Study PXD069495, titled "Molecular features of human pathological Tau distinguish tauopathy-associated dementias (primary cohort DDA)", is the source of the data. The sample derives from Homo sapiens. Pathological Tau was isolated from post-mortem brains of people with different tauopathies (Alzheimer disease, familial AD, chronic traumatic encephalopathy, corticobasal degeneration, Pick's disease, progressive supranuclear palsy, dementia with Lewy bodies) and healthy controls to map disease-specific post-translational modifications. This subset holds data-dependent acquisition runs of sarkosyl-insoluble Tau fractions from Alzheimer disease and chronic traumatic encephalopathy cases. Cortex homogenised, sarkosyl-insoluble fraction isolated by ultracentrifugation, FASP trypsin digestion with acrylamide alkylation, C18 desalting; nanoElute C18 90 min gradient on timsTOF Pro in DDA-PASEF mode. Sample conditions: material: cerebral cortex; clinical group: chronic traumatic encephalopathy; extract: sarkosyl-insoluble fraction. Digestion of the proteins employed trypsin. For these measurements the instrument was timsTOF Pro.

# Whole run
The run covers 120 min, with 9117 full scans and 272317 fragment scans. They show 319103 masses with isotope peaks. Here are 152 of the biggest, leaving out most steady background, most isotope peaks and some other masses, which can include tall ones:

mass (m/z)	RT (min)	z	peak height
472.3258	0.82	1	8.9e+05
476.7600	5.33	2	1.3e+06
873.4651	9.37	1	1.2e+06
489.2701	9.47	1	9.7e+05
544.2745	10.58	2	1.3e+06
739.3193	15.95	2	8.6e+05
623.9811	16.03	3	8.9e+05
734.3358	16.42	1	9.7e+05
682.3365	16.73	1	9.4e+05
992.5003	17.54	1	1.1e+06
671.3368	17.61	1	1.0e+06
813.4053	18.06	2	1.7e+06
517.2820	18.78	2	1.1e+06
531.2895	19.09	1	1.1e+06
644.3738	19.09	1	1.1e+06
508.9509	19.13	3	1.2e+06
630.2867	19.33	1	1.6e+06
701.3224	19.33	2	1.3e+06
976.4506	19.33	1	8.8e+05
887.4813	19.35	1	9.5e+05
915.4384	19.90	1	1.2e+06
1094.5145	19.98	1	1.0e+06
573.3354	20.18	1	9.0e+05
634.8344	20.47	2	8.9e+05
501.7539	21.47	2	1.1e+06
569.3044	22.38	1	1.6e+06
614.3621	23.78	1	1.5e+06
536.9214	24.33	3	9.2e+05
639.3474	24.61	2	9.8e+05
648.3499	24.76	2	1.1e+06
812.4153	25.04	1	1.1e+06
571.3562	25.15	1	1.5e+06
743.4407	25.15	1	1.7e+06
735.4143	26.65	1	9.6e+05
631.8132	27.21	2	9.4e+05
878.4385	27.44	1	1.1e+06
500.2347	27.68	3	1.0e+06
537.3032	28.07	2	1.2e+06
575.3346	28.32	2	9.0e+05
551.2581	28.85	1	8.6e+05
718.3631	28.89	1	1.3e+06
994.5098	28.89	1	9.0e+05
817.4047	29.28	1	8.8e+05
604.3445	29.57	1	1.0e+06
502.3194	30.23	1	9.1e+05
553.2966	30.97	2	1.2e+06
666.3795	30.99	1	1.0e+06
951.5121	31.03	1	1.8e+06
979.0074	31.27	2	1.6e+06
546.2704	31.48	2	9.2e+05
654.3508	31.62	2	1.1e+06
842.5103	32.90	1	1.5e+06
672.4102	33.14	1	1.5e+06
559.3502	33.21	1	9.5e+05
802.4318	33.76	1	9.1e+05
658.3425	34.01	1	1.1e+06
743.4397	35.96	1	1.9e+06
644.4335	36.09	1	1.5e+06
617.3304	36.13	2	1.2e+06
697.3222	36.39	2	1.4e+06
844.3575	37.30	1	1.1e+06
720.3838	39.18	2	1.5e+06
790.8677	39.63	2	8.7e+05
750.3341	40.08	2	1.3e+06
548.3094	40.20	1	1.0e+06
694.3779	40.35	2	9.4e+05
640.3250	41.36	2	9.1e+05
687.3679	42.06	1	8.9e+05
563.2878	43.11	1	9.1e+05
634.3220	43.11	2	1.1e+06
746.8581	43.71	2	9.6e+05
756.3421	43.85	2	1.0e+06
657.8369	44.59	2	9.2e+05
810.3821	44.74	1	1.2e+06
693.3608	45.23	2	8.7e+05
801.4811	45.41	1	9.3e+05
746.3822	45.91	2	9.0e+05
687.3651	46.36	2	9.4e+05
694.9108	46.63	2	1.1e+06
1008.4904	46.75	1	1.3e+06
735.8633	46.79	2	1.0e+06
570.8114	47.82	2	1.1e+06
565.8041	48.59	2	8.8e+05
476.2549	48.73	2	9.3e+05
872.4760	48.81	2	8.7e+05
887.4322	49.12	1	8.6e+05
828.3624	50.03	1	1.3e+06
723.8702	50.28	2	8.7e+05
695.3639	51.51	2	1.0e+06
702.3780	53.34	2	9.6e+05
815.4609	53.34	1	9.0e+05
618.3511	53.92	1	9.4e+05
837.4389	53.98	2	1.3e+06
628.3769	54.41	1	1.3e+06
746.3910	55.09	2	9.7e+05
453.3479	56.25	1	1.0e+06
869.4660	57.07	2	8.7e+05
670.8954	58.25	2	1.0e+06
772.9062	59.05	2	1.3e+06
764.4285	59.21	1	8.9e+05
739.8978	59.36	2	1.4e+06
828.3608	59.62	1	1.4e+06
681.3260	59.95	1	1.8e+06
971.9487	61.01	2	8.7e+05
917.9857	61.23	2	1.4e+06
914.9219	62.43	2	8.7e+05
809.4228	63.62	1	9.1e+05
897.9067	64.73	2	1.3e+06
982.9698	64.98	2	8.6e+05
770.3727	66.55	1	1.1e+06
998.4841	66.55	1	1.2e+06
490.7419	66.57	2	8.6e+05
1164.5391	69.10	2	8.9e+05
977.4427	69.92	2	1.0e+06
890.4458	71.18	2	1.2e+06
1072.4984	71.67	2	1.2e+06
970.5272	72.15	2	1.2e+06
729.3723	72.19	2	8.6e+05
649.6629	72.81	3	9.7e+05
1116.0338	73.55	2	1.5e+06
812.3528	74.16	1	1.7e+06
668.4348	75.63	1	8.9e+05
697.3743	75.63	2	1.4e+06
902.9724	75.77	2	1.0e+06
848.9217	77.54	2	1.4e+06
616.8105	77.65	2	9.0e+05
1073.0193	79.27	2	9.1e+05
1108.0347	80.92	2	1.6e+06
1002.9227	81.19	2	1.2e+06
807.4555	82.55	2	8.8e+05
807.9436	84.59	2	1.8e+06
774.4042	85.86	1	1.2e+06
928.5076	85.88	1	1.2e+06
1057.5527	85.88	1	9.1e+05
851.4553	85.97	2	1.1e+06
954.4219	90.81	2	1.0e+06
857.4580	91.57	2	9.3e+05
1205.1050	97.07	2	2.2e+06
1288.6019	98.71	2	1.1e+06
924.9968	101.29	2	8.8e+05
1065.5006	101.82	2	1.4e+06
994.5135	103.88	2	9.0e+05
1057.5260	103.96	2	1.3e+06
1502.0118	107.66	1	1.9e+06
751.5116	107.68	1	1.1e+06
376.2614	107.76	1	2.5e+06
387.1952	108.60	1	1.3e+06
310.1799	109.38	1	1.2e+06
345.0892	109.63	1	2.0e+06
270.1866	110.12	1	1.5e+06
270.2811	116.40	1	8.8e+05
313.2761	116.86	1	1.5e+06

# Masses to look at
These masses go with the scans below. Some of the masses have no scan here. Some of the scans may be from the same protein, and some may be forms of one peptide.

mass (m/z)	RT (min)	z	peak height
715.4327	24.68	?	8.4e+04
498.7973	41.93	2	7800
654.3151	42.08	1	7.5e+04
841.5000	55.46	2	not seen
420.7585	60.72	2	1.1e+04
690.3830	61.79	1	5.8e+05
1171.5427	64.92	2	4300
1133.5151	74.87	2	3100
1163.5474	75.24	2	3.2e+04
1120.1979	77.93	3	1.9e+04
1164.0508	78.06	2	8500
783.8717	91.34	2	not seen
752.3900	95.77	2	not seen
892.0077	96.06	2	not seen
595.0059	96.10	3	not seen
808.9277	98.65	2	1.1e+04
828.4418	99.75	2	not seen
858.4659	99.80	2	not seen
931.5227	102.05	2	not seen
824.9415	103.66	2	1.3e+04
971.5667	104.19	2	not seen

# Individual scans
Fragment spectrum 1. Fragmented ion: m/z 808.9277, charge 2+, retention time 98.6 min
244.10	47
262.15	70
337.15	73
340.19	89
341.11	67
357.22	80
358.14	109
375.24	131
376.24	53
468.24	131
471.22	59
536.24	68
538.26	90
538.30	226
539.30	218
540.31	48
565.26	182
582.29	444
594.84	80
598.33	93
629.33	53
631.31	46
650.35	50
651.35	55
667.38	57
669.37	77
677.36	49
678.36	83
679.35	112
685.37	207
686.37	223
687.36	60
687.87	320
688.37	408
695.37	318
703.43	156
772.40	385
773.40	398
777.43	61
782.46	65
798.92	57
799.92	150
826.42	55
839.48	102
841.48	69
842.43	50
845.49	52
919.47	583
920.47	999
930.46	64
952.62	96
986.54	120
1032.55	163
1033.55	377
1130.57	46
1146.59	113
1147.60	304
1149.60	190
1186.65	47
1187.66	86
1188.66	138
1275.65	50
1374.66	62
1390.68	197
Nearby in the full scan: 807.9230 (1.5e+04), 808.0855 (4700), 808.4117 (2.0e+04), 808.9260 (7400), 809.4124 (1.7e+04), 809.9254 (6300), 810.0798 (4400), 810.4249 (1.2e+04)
Sequences that fit:
#1 IEPQYFGLAYLFR 0.99
Fragment ions: 340.19 b3; 468.24 b4; 598.33 y4; 631.31 b5; 669.37 y5; 679.35 y11-NH3++; 687.87 y11++; 688.37 y11++ isotope; 782.46 y6; 799.92 precursor-H2O++; 839.48 y7; 930.46 b8-H2O; 986.54 y8; 1149.60 y9

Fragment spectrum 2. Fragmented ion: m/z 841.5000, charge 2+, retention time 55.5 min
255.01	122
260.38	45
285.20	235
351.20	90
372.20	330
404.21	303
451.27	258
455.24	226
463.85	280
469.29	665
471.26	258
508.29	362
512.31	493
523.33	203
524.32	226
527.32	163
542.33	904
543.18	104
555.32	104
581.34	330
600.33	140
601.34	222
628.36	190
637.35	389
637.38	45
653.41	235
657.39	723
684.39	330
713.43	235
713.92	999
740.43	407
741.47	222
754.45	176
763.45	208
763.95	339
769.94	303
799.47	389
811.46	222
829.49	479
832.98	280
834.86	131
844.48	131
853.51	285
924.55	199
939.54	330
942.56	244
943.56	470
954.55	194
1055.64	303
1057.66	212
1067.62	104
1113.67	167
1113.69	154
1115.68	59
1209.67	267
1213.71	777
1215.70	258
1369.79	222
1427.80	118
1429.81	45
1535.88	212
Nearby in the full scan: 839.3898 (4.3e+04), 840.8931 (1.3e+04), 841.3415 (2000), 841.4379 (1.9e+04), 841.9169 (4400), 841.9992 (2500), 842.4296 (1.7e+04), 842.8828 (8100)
Sequences that fit:
#1 GVVGGVTGIITKPVEGAK 0.99
Fragment ions: 404.21 y4; 451.27 b6-H2O; 600.33 y6; 713.92 y15++; 740.43 b9; 754.45 y16-H2O++; 763.45 y16++; 763.95 y16++ isotope; 811.46 y8-H2O; 829.49 y8; 832.98 precursor-NH3++; 853.51 b10; 924.55 y9-H2O; 942.56 y9; 954.55 b11; 1055.64 y10; 1213.71 y12; 1369.79 y14; 1535.88 b17

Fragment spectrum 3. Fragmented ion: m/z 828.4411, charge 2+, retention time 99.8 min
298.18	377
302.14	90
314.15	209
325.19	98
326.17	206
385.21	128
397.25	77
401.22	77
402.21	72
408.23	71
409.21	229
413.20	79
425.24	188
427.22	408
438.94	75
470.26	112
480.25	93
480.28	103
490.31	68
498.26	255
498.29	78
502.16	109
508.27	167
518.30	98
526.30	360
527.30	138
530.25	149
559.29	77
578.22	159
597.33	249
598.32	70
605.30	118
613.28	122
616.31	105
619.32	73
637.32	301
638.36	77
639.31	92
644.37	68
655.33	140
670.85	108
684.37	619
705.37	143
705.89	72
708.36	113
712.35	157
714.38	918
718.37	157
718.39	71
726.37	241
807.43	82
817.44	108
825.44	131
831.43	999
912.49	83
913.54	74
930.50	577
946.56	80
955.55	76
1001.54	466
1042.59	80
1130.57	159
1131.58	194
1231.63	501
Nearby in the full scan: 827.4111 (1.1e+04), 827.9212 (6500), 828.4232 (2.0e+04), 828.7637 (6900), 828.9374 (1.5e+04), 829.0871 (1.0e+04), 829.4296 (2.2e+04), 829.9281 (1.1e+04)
Sequences that fit:
#1 DLPVTEAVFSALVTGH 0.99
Fragment ions: 298.18 a3; 302.14 int. TEA; 314.15 y3; 326.17 b3; 397.25 a4; 425.24 b4; 427.22 int. PVTE; 498.26 int. PVTEA; 508.27 b5-H2O; 526.30 y5; 597.33 y6; 616.31 y12++; 637.32 b6-H2O; 655.33 b6; 684.37 y7; 705.37 y14-H2O++; 708.36 b7-H2O; 714.38 y14++; 726.37 b7; 807.43 b8-H2O; 825.44 b8; 831.43 y8; 912.49 y9-H2O; 930.50 y9; 1001.54 y10; 1130.57 b11; 1131.58 b11 isotope; 1231.63 y12

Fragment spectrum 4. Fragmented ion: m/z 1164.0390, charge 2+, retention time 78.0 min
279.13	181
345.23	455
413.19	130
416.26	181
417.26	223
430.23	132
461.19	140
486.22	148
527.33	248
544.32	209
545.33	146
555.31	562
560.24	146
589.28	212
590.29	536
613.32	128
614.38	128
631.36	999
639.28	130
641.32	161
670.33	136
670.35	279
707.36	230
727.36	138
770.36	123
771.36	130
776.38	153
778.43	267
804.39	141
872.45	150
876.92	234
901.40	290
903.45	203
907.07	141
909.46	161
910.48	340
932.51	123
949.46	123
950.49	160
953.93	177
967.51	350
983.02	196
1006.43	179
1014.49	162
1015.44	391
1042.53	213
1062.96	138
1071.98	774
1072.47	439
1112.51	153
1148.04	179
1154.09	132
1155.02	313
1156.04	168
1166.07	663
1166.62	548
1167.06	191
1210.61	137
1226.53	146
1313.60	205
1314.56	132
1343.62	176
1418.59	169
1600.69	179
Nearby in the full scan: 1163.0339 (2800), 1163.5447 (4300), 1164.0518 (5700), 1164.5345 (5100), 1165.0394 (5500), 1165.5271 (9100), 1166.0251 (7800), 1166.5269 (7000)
Sequences that fit:
#1 AILQEN(deam)GC(pam)LSDSDMFSQAGLR 0.98
Fragment ions: 345.23 y3; 416.26 y4; 486.22 int. LQEN(deam); 544.32 y5; 555.31 b5; 631.36 y6; 670.35 b6; 727.36 b7; 778.43 y7; 901.40 b8; 909.46 y8; 1006.43 y18-H2O++; 1014.49 b9; 1015.44 y18++; 1062.96 y19-H2O++; 1071.98 y19++; 1155.02 precursor-H2O++; 1226.53 y11; 1313.60 y12; 1418.59 b13; 1600.69 y14

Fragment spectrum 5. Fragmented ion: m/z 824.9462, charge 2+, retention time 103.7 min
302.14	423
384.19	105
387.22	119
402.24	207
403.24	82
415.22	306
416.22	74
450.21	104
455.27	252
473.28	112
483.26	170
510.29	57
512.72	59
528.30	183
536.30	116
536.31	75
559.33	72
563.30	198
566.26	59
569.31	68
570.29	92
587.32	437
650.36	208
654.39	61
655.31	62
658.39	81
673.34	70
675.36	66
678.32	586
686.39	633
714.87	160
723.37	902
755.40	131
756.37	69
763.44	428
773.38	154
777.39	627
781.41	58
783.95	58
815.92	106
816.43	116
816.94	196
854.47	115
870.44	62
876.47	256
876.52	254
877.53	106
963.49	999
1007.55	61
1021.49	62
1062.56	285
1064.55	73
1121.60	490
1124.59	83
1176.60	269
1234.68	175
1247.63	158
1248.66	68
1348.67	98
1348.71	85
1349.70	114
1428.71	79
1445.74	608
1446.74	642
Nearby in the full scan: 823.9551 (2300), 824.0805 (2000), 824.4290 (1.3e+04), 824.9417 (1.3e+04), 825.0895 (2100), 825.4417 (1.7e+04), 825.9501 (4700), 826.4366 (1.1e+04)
Sequences that fit:
#1 SVDIINMLLNFEIK 0.90
Fragment ions: 302.14 b3; 387.22 a4; 415.22 b4; 510.29 b5-H2O; 528.30 b5; 536.31 y4; 650.36 y5; 756.37 b7-NH3; 763.44 y6; 773.38 b7; 816.43 precursor-NH3++; 816.94 precursor-NH3++ isotope; 876.52 y7; 1007.55 y8; 1121.60 y9; 1234.68 y10

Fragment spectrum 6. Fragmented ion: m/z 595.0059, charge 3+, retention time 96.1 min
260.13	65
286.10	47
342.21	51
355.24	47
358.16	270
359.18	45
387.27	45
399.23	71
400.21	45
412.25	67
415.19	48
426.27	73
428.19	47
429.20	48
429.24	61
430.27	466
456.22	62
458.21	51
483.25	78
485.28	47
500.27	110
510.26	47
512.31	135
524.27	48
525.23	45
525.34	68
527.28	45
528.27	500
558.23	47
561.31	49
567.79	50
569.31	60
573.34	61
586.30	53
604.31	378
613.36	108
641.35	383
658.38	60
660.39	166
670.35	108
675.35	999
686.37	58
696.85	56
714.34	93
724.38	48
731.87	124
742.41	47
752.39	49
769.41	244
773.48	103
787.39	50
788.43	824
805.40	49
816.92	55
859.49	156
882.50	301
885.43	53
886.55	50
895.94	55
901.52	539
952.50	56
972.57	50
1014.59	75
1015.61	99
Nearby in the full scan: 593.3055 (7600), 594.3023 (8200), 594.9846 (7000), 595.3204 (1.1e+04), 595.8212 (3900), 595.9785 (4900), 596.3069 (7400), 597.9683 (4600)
Sequences that fit:
#1 LEDVALQILLAC(pam)PVSK 0.99
Fragment ions: 358.16 b3; 412.25 y4-H2O; 426.27 int. ALQI; 430.27 y4; 456.22 int. LAC(pam)P; 458.21 int. C(pam)PVS; 500.27 a5; 510.26 b5-H2O; 528.27 b5; 586.30 y5-H2O; 604.31 y5; 613.36 a6; 641.35 b6; 675.35 y6; 752.39 b7-NH3; 769.41 b7; 788.43 y7; 882.50 b8; 901.52 y8; 1014.59 y9

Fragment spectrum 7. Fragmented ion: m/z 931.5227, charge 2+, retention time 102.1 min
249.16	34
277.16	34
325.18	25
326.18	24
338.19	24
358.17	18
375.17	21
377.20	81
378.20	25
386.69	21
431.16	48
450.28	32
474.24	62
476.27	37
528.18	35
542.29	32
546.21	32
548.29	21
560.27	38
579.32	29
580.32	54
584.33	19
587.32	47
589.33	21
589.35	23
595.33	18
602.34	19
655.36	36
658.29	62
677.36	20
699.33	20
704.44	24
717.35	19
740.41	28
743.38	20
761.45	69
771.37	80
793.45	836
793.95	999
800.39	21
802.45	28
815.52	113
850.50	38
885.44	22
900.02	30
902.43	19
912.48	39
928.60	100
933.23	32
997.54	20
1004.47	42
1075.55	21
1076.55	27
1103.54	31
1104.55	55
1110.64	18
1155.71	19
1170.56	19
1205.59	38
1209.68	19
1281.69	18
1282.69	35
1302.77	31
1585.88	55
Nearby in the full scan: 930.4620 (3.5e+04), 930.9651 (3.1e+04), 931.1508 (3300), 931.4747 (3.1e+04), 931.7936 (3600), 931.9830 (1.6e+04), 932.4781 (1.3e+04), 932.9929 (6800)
Sequences that fit:
#1 YIPDAM(ox)NLILLLVTEK 0.99
Fragment ions: 249.16 a2; 277.16 b2; 375.17 int. M(ox)NL; 377.20 y3; 431.16 int. PDAM(ox); 476.27 y4; 560.27 b5; 589.35 y5; 658.29 int. PDAM(ox)NL; 761.45 y14-CH4SO++; 793.45 y14++; 793.95 y14++ isotope; 815.52 y7; 928.60 y8; 1155.71 y10; 1209.68 b11-CH4SO; 1302.77 y11; 1585.88 y14

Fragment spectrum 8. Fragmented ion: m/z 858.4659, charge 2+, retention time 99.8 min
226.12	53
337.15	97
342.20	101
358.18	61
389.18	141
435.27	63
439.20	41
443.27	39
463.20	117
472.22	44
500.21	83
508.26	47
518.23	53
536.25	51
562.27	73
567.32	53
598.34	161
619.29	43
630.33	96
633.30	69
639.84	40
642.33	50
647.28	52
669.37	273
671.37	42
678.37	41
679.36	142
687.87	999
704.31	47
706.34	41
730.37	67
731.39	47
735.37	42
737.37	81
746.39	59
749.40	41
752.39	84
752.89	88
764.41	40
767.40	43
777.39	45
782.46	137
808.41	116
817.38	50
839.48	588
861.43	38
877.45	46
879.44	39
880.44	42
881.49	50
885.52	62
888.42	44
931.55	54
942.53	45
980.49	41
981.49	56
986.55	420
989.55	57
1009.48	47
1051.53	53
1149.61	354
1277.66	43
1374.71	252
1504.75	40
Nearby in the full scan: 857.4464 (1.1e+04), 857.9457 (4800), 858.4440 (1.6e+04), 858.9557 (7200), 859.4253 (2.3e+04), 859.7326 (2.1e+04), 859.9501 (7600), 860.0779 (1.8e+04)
Against scan 1, this peptide measures about 99.08 Da heavier. Shared peaks include that scan's y4, y5, y6, y7, y8, y9 and y11++. Moved by the same mass: scan 1's b4 to 567.32 (b5 here), b5 to 730.37 (b6 here).
Sequences that fit:
#1 VIEPQYFGLAYLFR 0.99
Fragment ions: 226.12 int. PQ; 342.20 b3; 389.18 int. PQY; 435.27 y3; 518.23 int. EPQY; 536.25 int. PQYF; 567.32 b5; 598.34 y4; 669.37 y5; 679.36 y11-NH3++; 687.87 y11++; 730.37 b6; 752.39 y12++; 752.89 y12++ isotope; 782.46 y6; 839.48 y7; 877.45 b7; 986.55 y8; 1149.61 y9; 1277.66 y10; 1374.71 y11

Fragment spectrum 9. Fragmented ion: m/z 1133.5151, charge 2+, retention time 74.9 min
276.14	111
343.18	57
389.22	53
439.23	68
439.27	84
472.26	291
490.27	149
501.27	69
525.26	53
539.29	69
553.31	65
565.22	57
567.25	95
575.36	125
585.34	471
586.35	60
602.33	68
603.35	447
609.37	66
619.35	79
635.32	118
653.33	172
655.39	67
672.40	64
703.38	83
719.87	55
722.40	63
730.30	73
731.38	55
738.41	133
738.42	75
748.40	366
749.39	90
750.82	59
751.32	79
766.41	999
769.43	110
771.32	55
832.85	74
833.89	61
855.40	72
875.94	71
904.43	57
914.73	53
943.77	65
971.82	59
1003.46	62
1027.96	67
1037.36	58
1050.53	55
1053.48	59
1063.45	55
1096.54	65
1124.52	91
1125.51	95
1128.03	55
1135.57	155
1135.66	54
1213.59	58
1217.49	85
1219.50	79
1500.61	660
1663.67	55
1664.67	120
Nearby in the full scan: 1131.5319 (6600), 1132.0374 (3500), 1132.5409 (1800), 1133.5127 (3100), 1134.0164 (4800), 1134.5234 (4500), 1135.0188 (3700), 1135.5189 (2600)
Sequences that fit:
#1 FQLTLYPDATEGEAYADM(ox)SK 0.90
Fragment ions: 276.14 b2; 389.22 b3; 472.26 b4-H2O; 490.27 b4; 567.25 y5; 585.34 b5-H2O; 603.35 b5; 730.30 y6; 748.40 b6-H2O; 749.39 b6-NH3; 750.82 y14++; 751.32 y14++ isotope; 766.41 b6; 1124.52 precursor-H2O++; 1217.49 y11; 1500.61 y14; 1663.67 y15

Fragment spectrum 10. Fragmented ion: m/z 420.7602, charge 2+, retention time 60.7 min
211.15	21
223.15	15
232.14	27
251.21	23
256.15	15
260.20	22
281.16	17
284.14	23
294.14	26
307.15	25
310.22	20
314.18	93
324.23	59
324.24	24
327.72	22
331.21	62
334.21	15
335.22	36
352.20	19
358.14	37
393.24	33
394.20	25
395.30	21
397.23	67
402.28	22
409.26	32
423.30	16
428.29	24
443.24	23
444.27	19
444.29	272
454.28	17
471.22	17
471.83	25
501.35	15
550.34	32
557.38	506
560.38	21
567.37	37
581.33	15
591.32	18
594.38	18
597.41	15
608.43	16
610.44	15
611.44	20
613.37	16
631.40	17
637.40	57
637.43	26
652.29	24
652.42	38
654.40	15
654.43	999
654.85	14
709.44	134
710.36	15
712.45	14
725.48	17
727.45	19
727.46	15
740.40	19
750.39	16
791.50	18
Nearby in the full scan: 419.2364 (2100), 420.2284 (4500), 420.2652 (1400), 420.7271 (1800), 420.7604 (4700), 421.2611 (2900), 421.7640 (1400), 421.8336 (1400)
Sequences that fit:
#1 WPLLVGR 0.98
Fragment ions: 211.15 int. PL; 232.14 y2; 256.15 a2; 284.14 b2; 314.18 y3-NH3; 327.72 y6++; 331.21 y3; 397.23 b3; 423.30 int. PLLV; 444.29 y4; 557.38 y5; 637.40 y6-NH3; 654.43 y6

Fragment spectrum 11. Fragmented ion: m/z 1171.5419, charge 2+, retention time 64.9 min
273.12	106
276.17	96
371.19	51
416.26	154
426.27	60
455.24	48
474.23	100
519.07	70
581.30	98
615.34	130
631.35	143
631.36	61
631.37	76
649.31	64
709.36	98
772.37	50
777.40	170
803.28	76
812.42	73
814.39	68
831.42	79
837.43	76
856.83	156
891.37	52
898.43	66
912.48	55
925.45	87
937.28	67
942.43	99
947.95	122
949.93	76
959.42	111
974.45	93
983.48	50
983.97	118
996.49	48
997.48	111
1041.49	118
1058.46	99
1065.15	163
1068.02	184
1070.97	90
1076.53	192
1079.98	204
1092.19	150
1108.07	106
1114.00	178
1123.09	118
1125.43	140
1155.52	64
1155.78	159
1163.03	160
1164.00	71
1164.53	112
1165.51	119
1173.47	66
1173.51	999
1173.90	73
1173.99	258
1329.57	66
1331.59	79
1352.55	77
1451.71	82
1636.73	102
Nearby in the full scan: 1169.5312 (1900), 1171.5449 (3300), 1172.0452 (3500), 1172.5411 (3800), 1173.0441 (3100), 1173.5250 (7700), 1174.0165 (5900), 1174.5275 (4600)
Sequences that fit:
#1 AILQENGC(pam)LSDSDM(ox)FSQAGLR 0.90
Fragment ions: 416.26 y4; 426.27 b4; 631.35 y6; 925.45 y8; 1070.97 y19-NH3++; 1163.03 precursor-NH3++; 1329.57 y12

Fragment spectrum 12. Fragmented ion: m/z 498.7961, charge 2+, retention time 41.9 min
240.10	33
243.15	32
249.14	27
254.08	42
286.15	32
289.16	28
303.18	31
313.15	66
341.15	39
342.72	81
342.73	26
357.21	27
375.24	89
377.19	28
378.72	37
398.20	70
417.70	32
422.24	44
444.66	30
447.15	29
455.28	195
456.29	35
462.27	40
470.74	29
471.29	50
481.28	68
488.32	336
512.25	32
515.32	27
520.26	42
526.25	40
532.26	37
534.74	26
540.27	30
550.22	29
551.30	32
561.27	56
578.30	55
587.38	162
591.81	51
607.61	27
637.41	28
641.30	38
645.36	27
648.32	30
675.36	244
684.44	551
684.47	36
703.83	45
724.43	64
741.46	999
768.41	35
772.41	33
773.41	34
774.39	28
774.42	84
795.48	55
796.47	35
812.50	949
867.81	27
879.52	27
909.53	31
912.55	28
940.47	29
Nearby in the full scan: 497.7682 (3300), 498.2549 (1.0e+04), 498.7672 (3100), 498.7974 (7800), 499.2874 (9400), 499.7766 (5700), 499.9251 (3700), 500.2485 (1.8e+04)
Sequences that fit:
#1 SPAGPVLSIR 0.99
Fragment ions: 313.15 b4; 342.72 y6++; 375.24 y3; 422.24 int. PAGPV; 455.28 y9++; 471.29 y4-NH3; 488.32 y4; 587.38 y5; 684.44 y6; 724.43 y7-NH3; 741.46 y7; 795.48 y8-NH3; 812.50 y8

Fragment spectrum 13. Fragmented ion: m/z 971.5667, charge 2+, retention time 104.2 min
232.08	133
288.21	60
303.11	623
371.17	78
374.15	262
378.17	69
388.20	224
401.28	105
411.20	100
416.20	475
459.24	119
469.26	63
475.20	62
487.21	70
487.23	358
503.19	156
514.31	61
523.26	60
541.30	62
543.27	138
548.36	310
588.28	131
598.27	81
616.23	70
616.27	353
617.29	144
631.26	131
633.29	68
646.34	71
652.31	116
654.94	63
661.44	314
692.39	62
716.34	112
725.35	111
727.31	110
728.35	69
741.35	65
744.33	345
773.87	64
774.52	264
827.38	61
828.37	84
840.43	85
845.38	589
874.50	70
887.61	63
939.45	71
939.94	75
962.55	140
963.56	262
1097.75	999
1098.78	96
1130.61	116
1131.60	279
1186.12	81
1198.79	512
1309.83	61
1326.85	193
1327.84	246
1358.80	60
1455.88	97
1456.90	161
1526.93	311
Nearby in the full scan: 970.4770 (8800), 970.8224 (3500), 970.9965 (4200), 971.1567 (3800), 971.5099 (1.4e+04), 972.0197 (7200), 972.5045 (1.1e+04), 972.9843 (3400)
Sequences that fit:
#1 C(pam)GAIAEQTPILLLFLLR 0.99
Fragment ions: 232.08 b2; 288.21 y2; 303.11 b3; 388.20 a4; 401.28 y3; 416.20 b4; 459.24 a5; 487.23 b5; 548.36 y4; 588.28 a6; 598.27 b6-H2O; 616.27 b6; 661.44 y5; 716.34 a7; 727.31 b7-NH3; 744.33 b7; 774.52 y6; 827.38 b8-H2O; 845.38 b8; 887.61 y7; 962.55 precursor-H2O++; 1097.75 y9; 1198.79 y10; 1309.83 y11-NH3; 1326.85 y11; 1455.88 y12; 1526.93 y13

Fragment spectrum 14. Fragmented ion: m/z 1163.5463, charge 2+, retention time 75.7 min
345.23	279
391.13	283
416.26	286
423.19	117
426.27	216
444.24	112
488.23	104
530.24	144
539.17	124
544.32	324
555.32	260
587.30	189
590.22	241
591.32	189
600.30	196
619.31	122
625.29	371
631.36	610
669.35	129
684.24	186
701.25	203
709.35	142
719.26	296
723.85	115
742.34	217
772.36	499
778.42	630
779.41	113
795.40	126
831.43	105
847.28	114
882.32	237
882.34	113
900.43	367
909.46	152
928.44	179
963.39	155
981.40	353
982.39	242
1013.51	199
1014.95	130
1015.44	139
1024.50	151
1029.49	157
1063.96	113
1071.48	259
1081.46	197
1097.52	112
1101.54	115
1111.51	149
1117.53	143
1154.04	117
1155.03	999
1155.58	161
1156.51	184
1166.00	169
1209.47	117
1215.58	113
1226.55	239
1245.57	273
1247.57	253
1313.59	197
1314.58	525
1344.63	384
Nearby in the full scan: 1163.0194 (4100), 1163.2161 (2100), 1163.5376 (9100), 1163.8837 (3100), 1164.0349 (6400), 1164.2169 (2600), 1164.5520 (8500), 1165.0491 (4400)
Relative to scan 4, the neutral mass is about 0.99 Da lighter. The peaks in common include scan 4's y3, y4, y5, y6, y7, y8, y11 and y12. Moved by the same mass, divided by the ion's charge: that scan's b6 to 669.35, b8 to 900.43, b9 to 1013.51, y18++ to 1014.95, y19++ to 1071.48.
Sequences that fit:
#1 AILQENGC(pam)LSDSDMFSQAGLR 0.99
Fragment ions: 345.23 y3; 416.26 y4; 426.27 b4; 544.32 y5; 555.32 b5; 631.36 y6; 669.35 b6; 709.35 b7-NH3; 778.42 y7; 900.43 b8; 909.46 y8; 1013.51 b9; 1014.95 y18++; 1024.50 y9; 1071.48 y19++; 1111.51 y10; 1155.03 precursor-NH3++; 1215.58 b11; 1226.55 y11; 1313.59 y12

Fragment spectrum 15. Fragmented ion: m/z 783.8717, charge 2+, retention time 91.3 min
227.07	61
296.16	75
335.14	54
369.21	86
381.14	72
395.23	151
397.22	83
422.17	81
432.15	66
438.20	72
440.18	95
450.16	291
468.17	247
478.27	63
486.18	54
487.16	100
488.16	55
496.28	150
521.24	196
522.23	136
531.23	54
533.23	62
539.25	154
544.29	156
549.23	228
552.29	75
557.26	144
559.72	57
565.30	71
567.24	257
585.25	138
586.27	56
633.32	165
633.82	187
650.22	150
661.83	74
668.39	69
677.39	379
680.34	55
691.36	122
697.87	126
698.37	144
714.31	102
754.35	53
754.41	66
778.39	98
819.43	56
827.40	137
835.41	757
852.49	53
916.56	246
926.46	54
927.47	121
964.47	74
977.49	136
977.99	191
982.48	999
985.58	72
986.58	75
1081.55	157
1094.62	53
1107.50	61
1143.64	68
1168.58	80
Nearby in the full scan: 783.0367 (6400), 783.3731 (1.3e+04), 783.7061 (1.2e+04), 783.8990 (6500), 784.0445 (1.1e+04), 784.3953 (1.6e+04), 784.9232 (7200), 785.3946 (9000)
Sequences that fit:
#1 EDGPSVFGSFFLQH 0.99
Fragment ions: 227.07 b2-H2O; 381.14 b4-H2O; 397.22 y3; 468.17 b5-H2O; 486.18 b5; 544.29 y4; 557.26 a6; 567.24 b6-H2O; 585.25 b6; 633.32 y11++; 633.82 y11++ isotope; 661.83 y12++; 691.36 y5; 714.31 b7-H2O; 778.39 y6; 835.41 y7; 964.47 y8-H2O; 982.48 y8; 1081.55 y9; 1168.58 y10

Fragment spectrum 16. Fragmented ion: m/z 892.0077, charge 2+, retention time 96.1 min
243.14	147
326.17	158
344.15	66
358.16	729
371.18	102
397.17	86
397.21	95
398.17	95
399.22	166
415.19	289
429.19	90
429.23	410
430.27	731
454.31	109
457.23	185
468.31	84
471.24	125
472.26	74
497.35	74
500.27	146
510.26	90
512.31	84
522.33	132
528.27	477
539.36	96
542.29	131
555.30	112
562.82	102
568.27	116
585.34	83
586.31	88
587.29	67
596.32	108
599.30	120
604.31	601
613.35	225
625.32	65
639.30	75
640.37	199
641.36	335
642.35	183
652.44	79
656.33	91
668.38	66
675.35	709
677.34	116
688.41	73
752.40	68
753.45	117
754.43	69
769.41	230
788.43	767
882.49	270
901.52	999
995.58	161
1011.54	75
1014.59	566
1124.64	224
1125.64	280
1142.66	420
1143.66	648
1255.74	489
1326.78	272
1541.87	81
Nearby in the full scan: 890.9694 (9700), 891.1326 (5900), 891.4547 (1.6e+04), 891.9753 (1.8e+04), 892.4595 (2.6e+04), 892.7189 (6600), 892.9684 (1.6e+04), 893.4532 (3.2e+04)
The same neutral mass as scan 6, at another charge and at about the same time. The peaks in common include scan 6's b7, b8, y4, y5, y6, y7, y8 and y9.
Sequences that fit:
#1 LEDVALQILLAC(pam)PVSK 0.99
Fragment ions: 243.14 b2; 344.15 int. EDV; 358.16 b3; 371.18 int. C(pam)PV; 399.22 int. DVAL; 415.19 int. EDVA; 429.23 a4; 430.27 y4; 457.23 b4; 468.31 int. LQIL; 472.26 int. LLAC(pam); 500.27 a5; 510.26 b5-H2O; 528.27 b5; 562.82 y10-H2O++; 586.31 y5-H2O; 587.29 y5-NH3; 604.31 y5; 613.35 a6; 641.36 b6; 675.35 y6; 769.41 b7; 788.43 y7; 882.49 b8; 901.52 y8; 995.58 b9; 1014.59 y9; 1124.64 y10-H2O; 1125.64 y10-NH3; 1142.66 y10; 1255.74 y11; 1326.78 y12

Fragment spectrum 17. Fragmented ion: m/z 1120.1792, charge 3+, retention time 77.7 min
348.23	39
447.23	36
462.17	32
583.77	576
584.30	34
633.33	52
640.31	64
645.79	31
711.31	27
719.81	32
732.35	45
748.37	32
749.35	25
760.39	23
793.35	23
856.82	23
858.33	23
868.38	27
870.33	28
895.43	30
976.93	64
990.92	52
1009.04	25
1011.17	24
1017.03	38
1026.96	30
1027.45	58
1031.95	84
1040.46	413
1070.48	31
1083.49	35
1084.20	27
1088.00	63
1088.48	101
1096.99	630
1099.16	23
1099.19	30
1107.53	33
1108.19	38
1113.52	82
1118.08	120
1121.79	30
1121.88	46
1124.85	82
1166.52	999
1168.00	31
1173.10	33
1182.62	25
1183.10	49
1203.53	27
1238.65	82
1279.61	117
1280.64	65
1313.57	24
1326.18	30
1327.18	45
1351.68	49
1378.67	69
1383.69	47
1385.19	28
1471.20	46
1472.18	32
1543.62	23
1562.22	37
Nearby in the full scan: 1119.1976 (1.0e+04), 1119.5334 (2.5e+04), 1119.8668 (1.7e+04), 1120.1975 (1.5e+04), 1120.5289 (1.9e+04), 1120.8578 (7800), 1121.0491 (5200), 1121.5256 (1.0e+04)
Sequences that fit:
#1 GM(ox)QELGVHPDQETYTDYVIPC(pam)FDSVNSAR 0.90
Fragment ions: 447.23 y4; 462.17 b4; 583.77 y10++; 633.33 y6; 640.31 y11++; 711.31 b13-NH3++; 719.81 b13++; 748.37 y7; 895.43 y8; 990.92 b17++; 1031.95 b18-NH3++; 1040.46 b18++; 1088.00 b19-H2O++; 1088.48 b19-NH3++; 1096.99 b19++; 1166.52 y10; 1279.61 y11; 1378.67 y12

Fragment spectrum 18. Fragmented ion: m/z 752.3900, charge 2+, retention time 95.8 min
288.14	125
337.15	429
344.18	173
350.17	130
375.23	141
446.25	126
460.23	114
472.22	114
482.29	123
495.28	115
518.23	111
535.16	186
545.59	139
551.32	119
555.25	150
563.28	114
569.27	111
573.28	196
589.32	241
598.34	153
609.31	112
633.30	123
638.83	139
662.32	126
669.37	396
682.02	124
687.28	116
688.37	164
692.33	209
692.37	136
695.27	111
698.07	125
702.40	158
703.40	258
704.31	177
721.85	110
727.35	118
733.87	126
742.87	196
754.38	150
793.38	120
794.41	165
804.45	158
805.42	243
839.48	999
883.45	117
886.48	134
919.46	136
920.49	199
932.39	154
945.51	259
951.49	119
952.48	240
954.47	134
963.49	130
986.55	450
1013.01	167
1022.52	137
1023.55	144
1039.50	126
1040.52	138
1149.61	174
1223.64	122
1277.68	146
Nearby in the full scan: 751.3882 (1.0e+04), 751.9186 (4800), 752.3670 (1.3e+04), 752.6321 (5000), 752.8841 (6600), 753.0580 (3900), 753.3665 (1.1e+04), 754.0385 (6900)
Against scan 1, the neutral mass is about 113.08 Da lighter. The peaks in common include that scan's y4, y5, y7, y8 and y9. Moved by the same mass: that scan's b5 to 518.23 (b4 here).
Sequences that fit:
#1 EPQYFGLAYLFR 0.99
Fragment ions: 337.15 b3-H2O; 518.23 b4; 598.34 y4; 669.37 y5; 704.31 b6-H2O; 839.48 y7; 986.55 y8; 1149.61 y9; 1277.68 y10

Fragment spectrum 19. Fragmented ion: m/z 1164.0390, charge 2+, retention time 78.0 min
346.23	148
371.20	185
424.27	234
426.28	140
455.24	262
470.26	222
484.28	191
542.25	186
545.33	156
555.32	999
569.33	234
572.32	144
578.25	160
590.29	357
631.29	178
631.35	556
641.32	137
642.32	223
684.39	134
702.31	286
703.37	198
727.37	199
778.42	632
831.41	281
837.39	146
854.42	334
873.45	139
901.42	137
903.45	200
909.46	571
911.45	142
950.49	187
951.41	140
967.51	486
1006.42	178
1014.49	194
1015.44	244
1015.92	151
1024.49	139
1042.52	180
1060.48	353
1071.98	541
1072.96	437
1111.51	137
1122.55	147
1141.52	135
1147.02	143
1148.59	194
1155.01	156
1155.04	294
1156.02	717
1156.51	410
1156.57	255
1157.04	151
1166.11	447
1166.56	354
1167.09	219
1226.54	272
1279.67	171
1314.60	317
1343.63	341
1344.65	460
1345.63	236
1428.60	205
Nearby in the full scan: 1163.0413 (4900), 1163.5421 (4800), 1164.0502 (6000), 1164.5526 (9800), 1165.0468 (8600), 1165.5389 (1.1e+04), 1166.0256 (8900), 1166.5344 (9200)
The same precursor as scan 4 and at about the same time. Shared peaks include scan 4's b8, b9, y6, y7, y8, y11, y18++ and y19++.
Sequences that fit:
#1 AILQEN(deam)GC(pam)LSDSDMFSQAGLR 0.90
Fragment ions: 555.32 b5; 631.35 y6; 727.37 b7; 778.42 y7; 901.42 b8; 909.46 y8; 951.41 y17++; 1006.42 y18-H2O++; 1014.49 b9; 1015.44 y18++; 1024.49 y9; 1071.98 y19++; 1111.51 y10; 1155.04 precursor-H2O++; 1226.54 y11

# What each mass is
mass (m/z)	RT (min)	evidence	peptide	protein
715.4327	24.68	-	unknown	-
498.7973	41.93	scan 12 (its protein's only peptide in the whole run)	SPAGPVLSIR	PABPC4 (rests on one peptide)
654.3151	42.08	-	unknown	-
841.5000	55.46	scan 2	GVVGGVTGIITKPVEGAK	VPS13C
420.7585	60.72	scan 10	WPLLVGR	LRPPRC
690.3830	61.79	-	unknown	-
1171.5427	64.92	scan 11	AILQENGC(pam)LSDSDM(ox)FSQAGLR	LRPPRC
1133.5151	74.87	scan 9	FQLTLYPDATEGEAYADM(ox)SK	VPS13C
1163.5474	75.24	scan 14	AILQENGC(pam)LSDSDMFSQAGLR	LRPPRC
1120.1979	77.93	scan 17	GM(ox)QELGVHPDQETYTDYVIPC(pam)FDSVNSAR	LRPPRC
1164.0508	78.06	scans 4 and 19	AILQEN(deam)GC(pam)LSDSDMFSQAGLR	LRPPRC
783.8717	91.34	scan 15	EDGPSVFGSFFLQH	LRPPRC
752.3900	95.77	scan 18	EPQYFGLAYLFR	LRPPRC
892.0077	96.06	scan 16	LEDVALQILLAC(pam)PVSK	LRPPRC
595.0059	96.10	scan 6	LEDVALQILLAC(pam)PVSK	LRPPRC
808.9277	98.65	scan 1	IEPQYFGLAYLFR	LRPPRC
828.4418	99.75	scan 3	DLPVTEAVFSALVTGH	LRPPRC
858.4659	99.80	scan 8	VIEPQYFGLAYLFR	LRPPRC
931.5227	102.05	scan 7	YIPDAM(ox)NLILLLVTEK	LRPPRC
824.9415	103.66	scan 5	SVDIINMLLNFEIK	VPS13C
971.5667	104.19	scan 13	C(pam)GAIAEQTPILLLFLLR	LRPPRC

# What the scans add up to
- Scans 1, 3, 4, 6, 7, 8, 10, 11, 13, 14, 15, 16, 17, 18 and 19: 11 peptides of Leucine-rich PPR motif-containing protein, mitochondrial (LRPPRC, P42704). These scans cover residues 227-242, 334-379, 443-449, 464-513, 1210-1223 and 1277-1293 of its 1394 residues.
- Scans 2, 5 and 9: 3 peptides of Intermembrane lipid transfer protein VPS13C (VPS13C, Q709C8). These scans cover residues 1419-1432, 1672-1691 and 3527-3544 of its 3753 residues.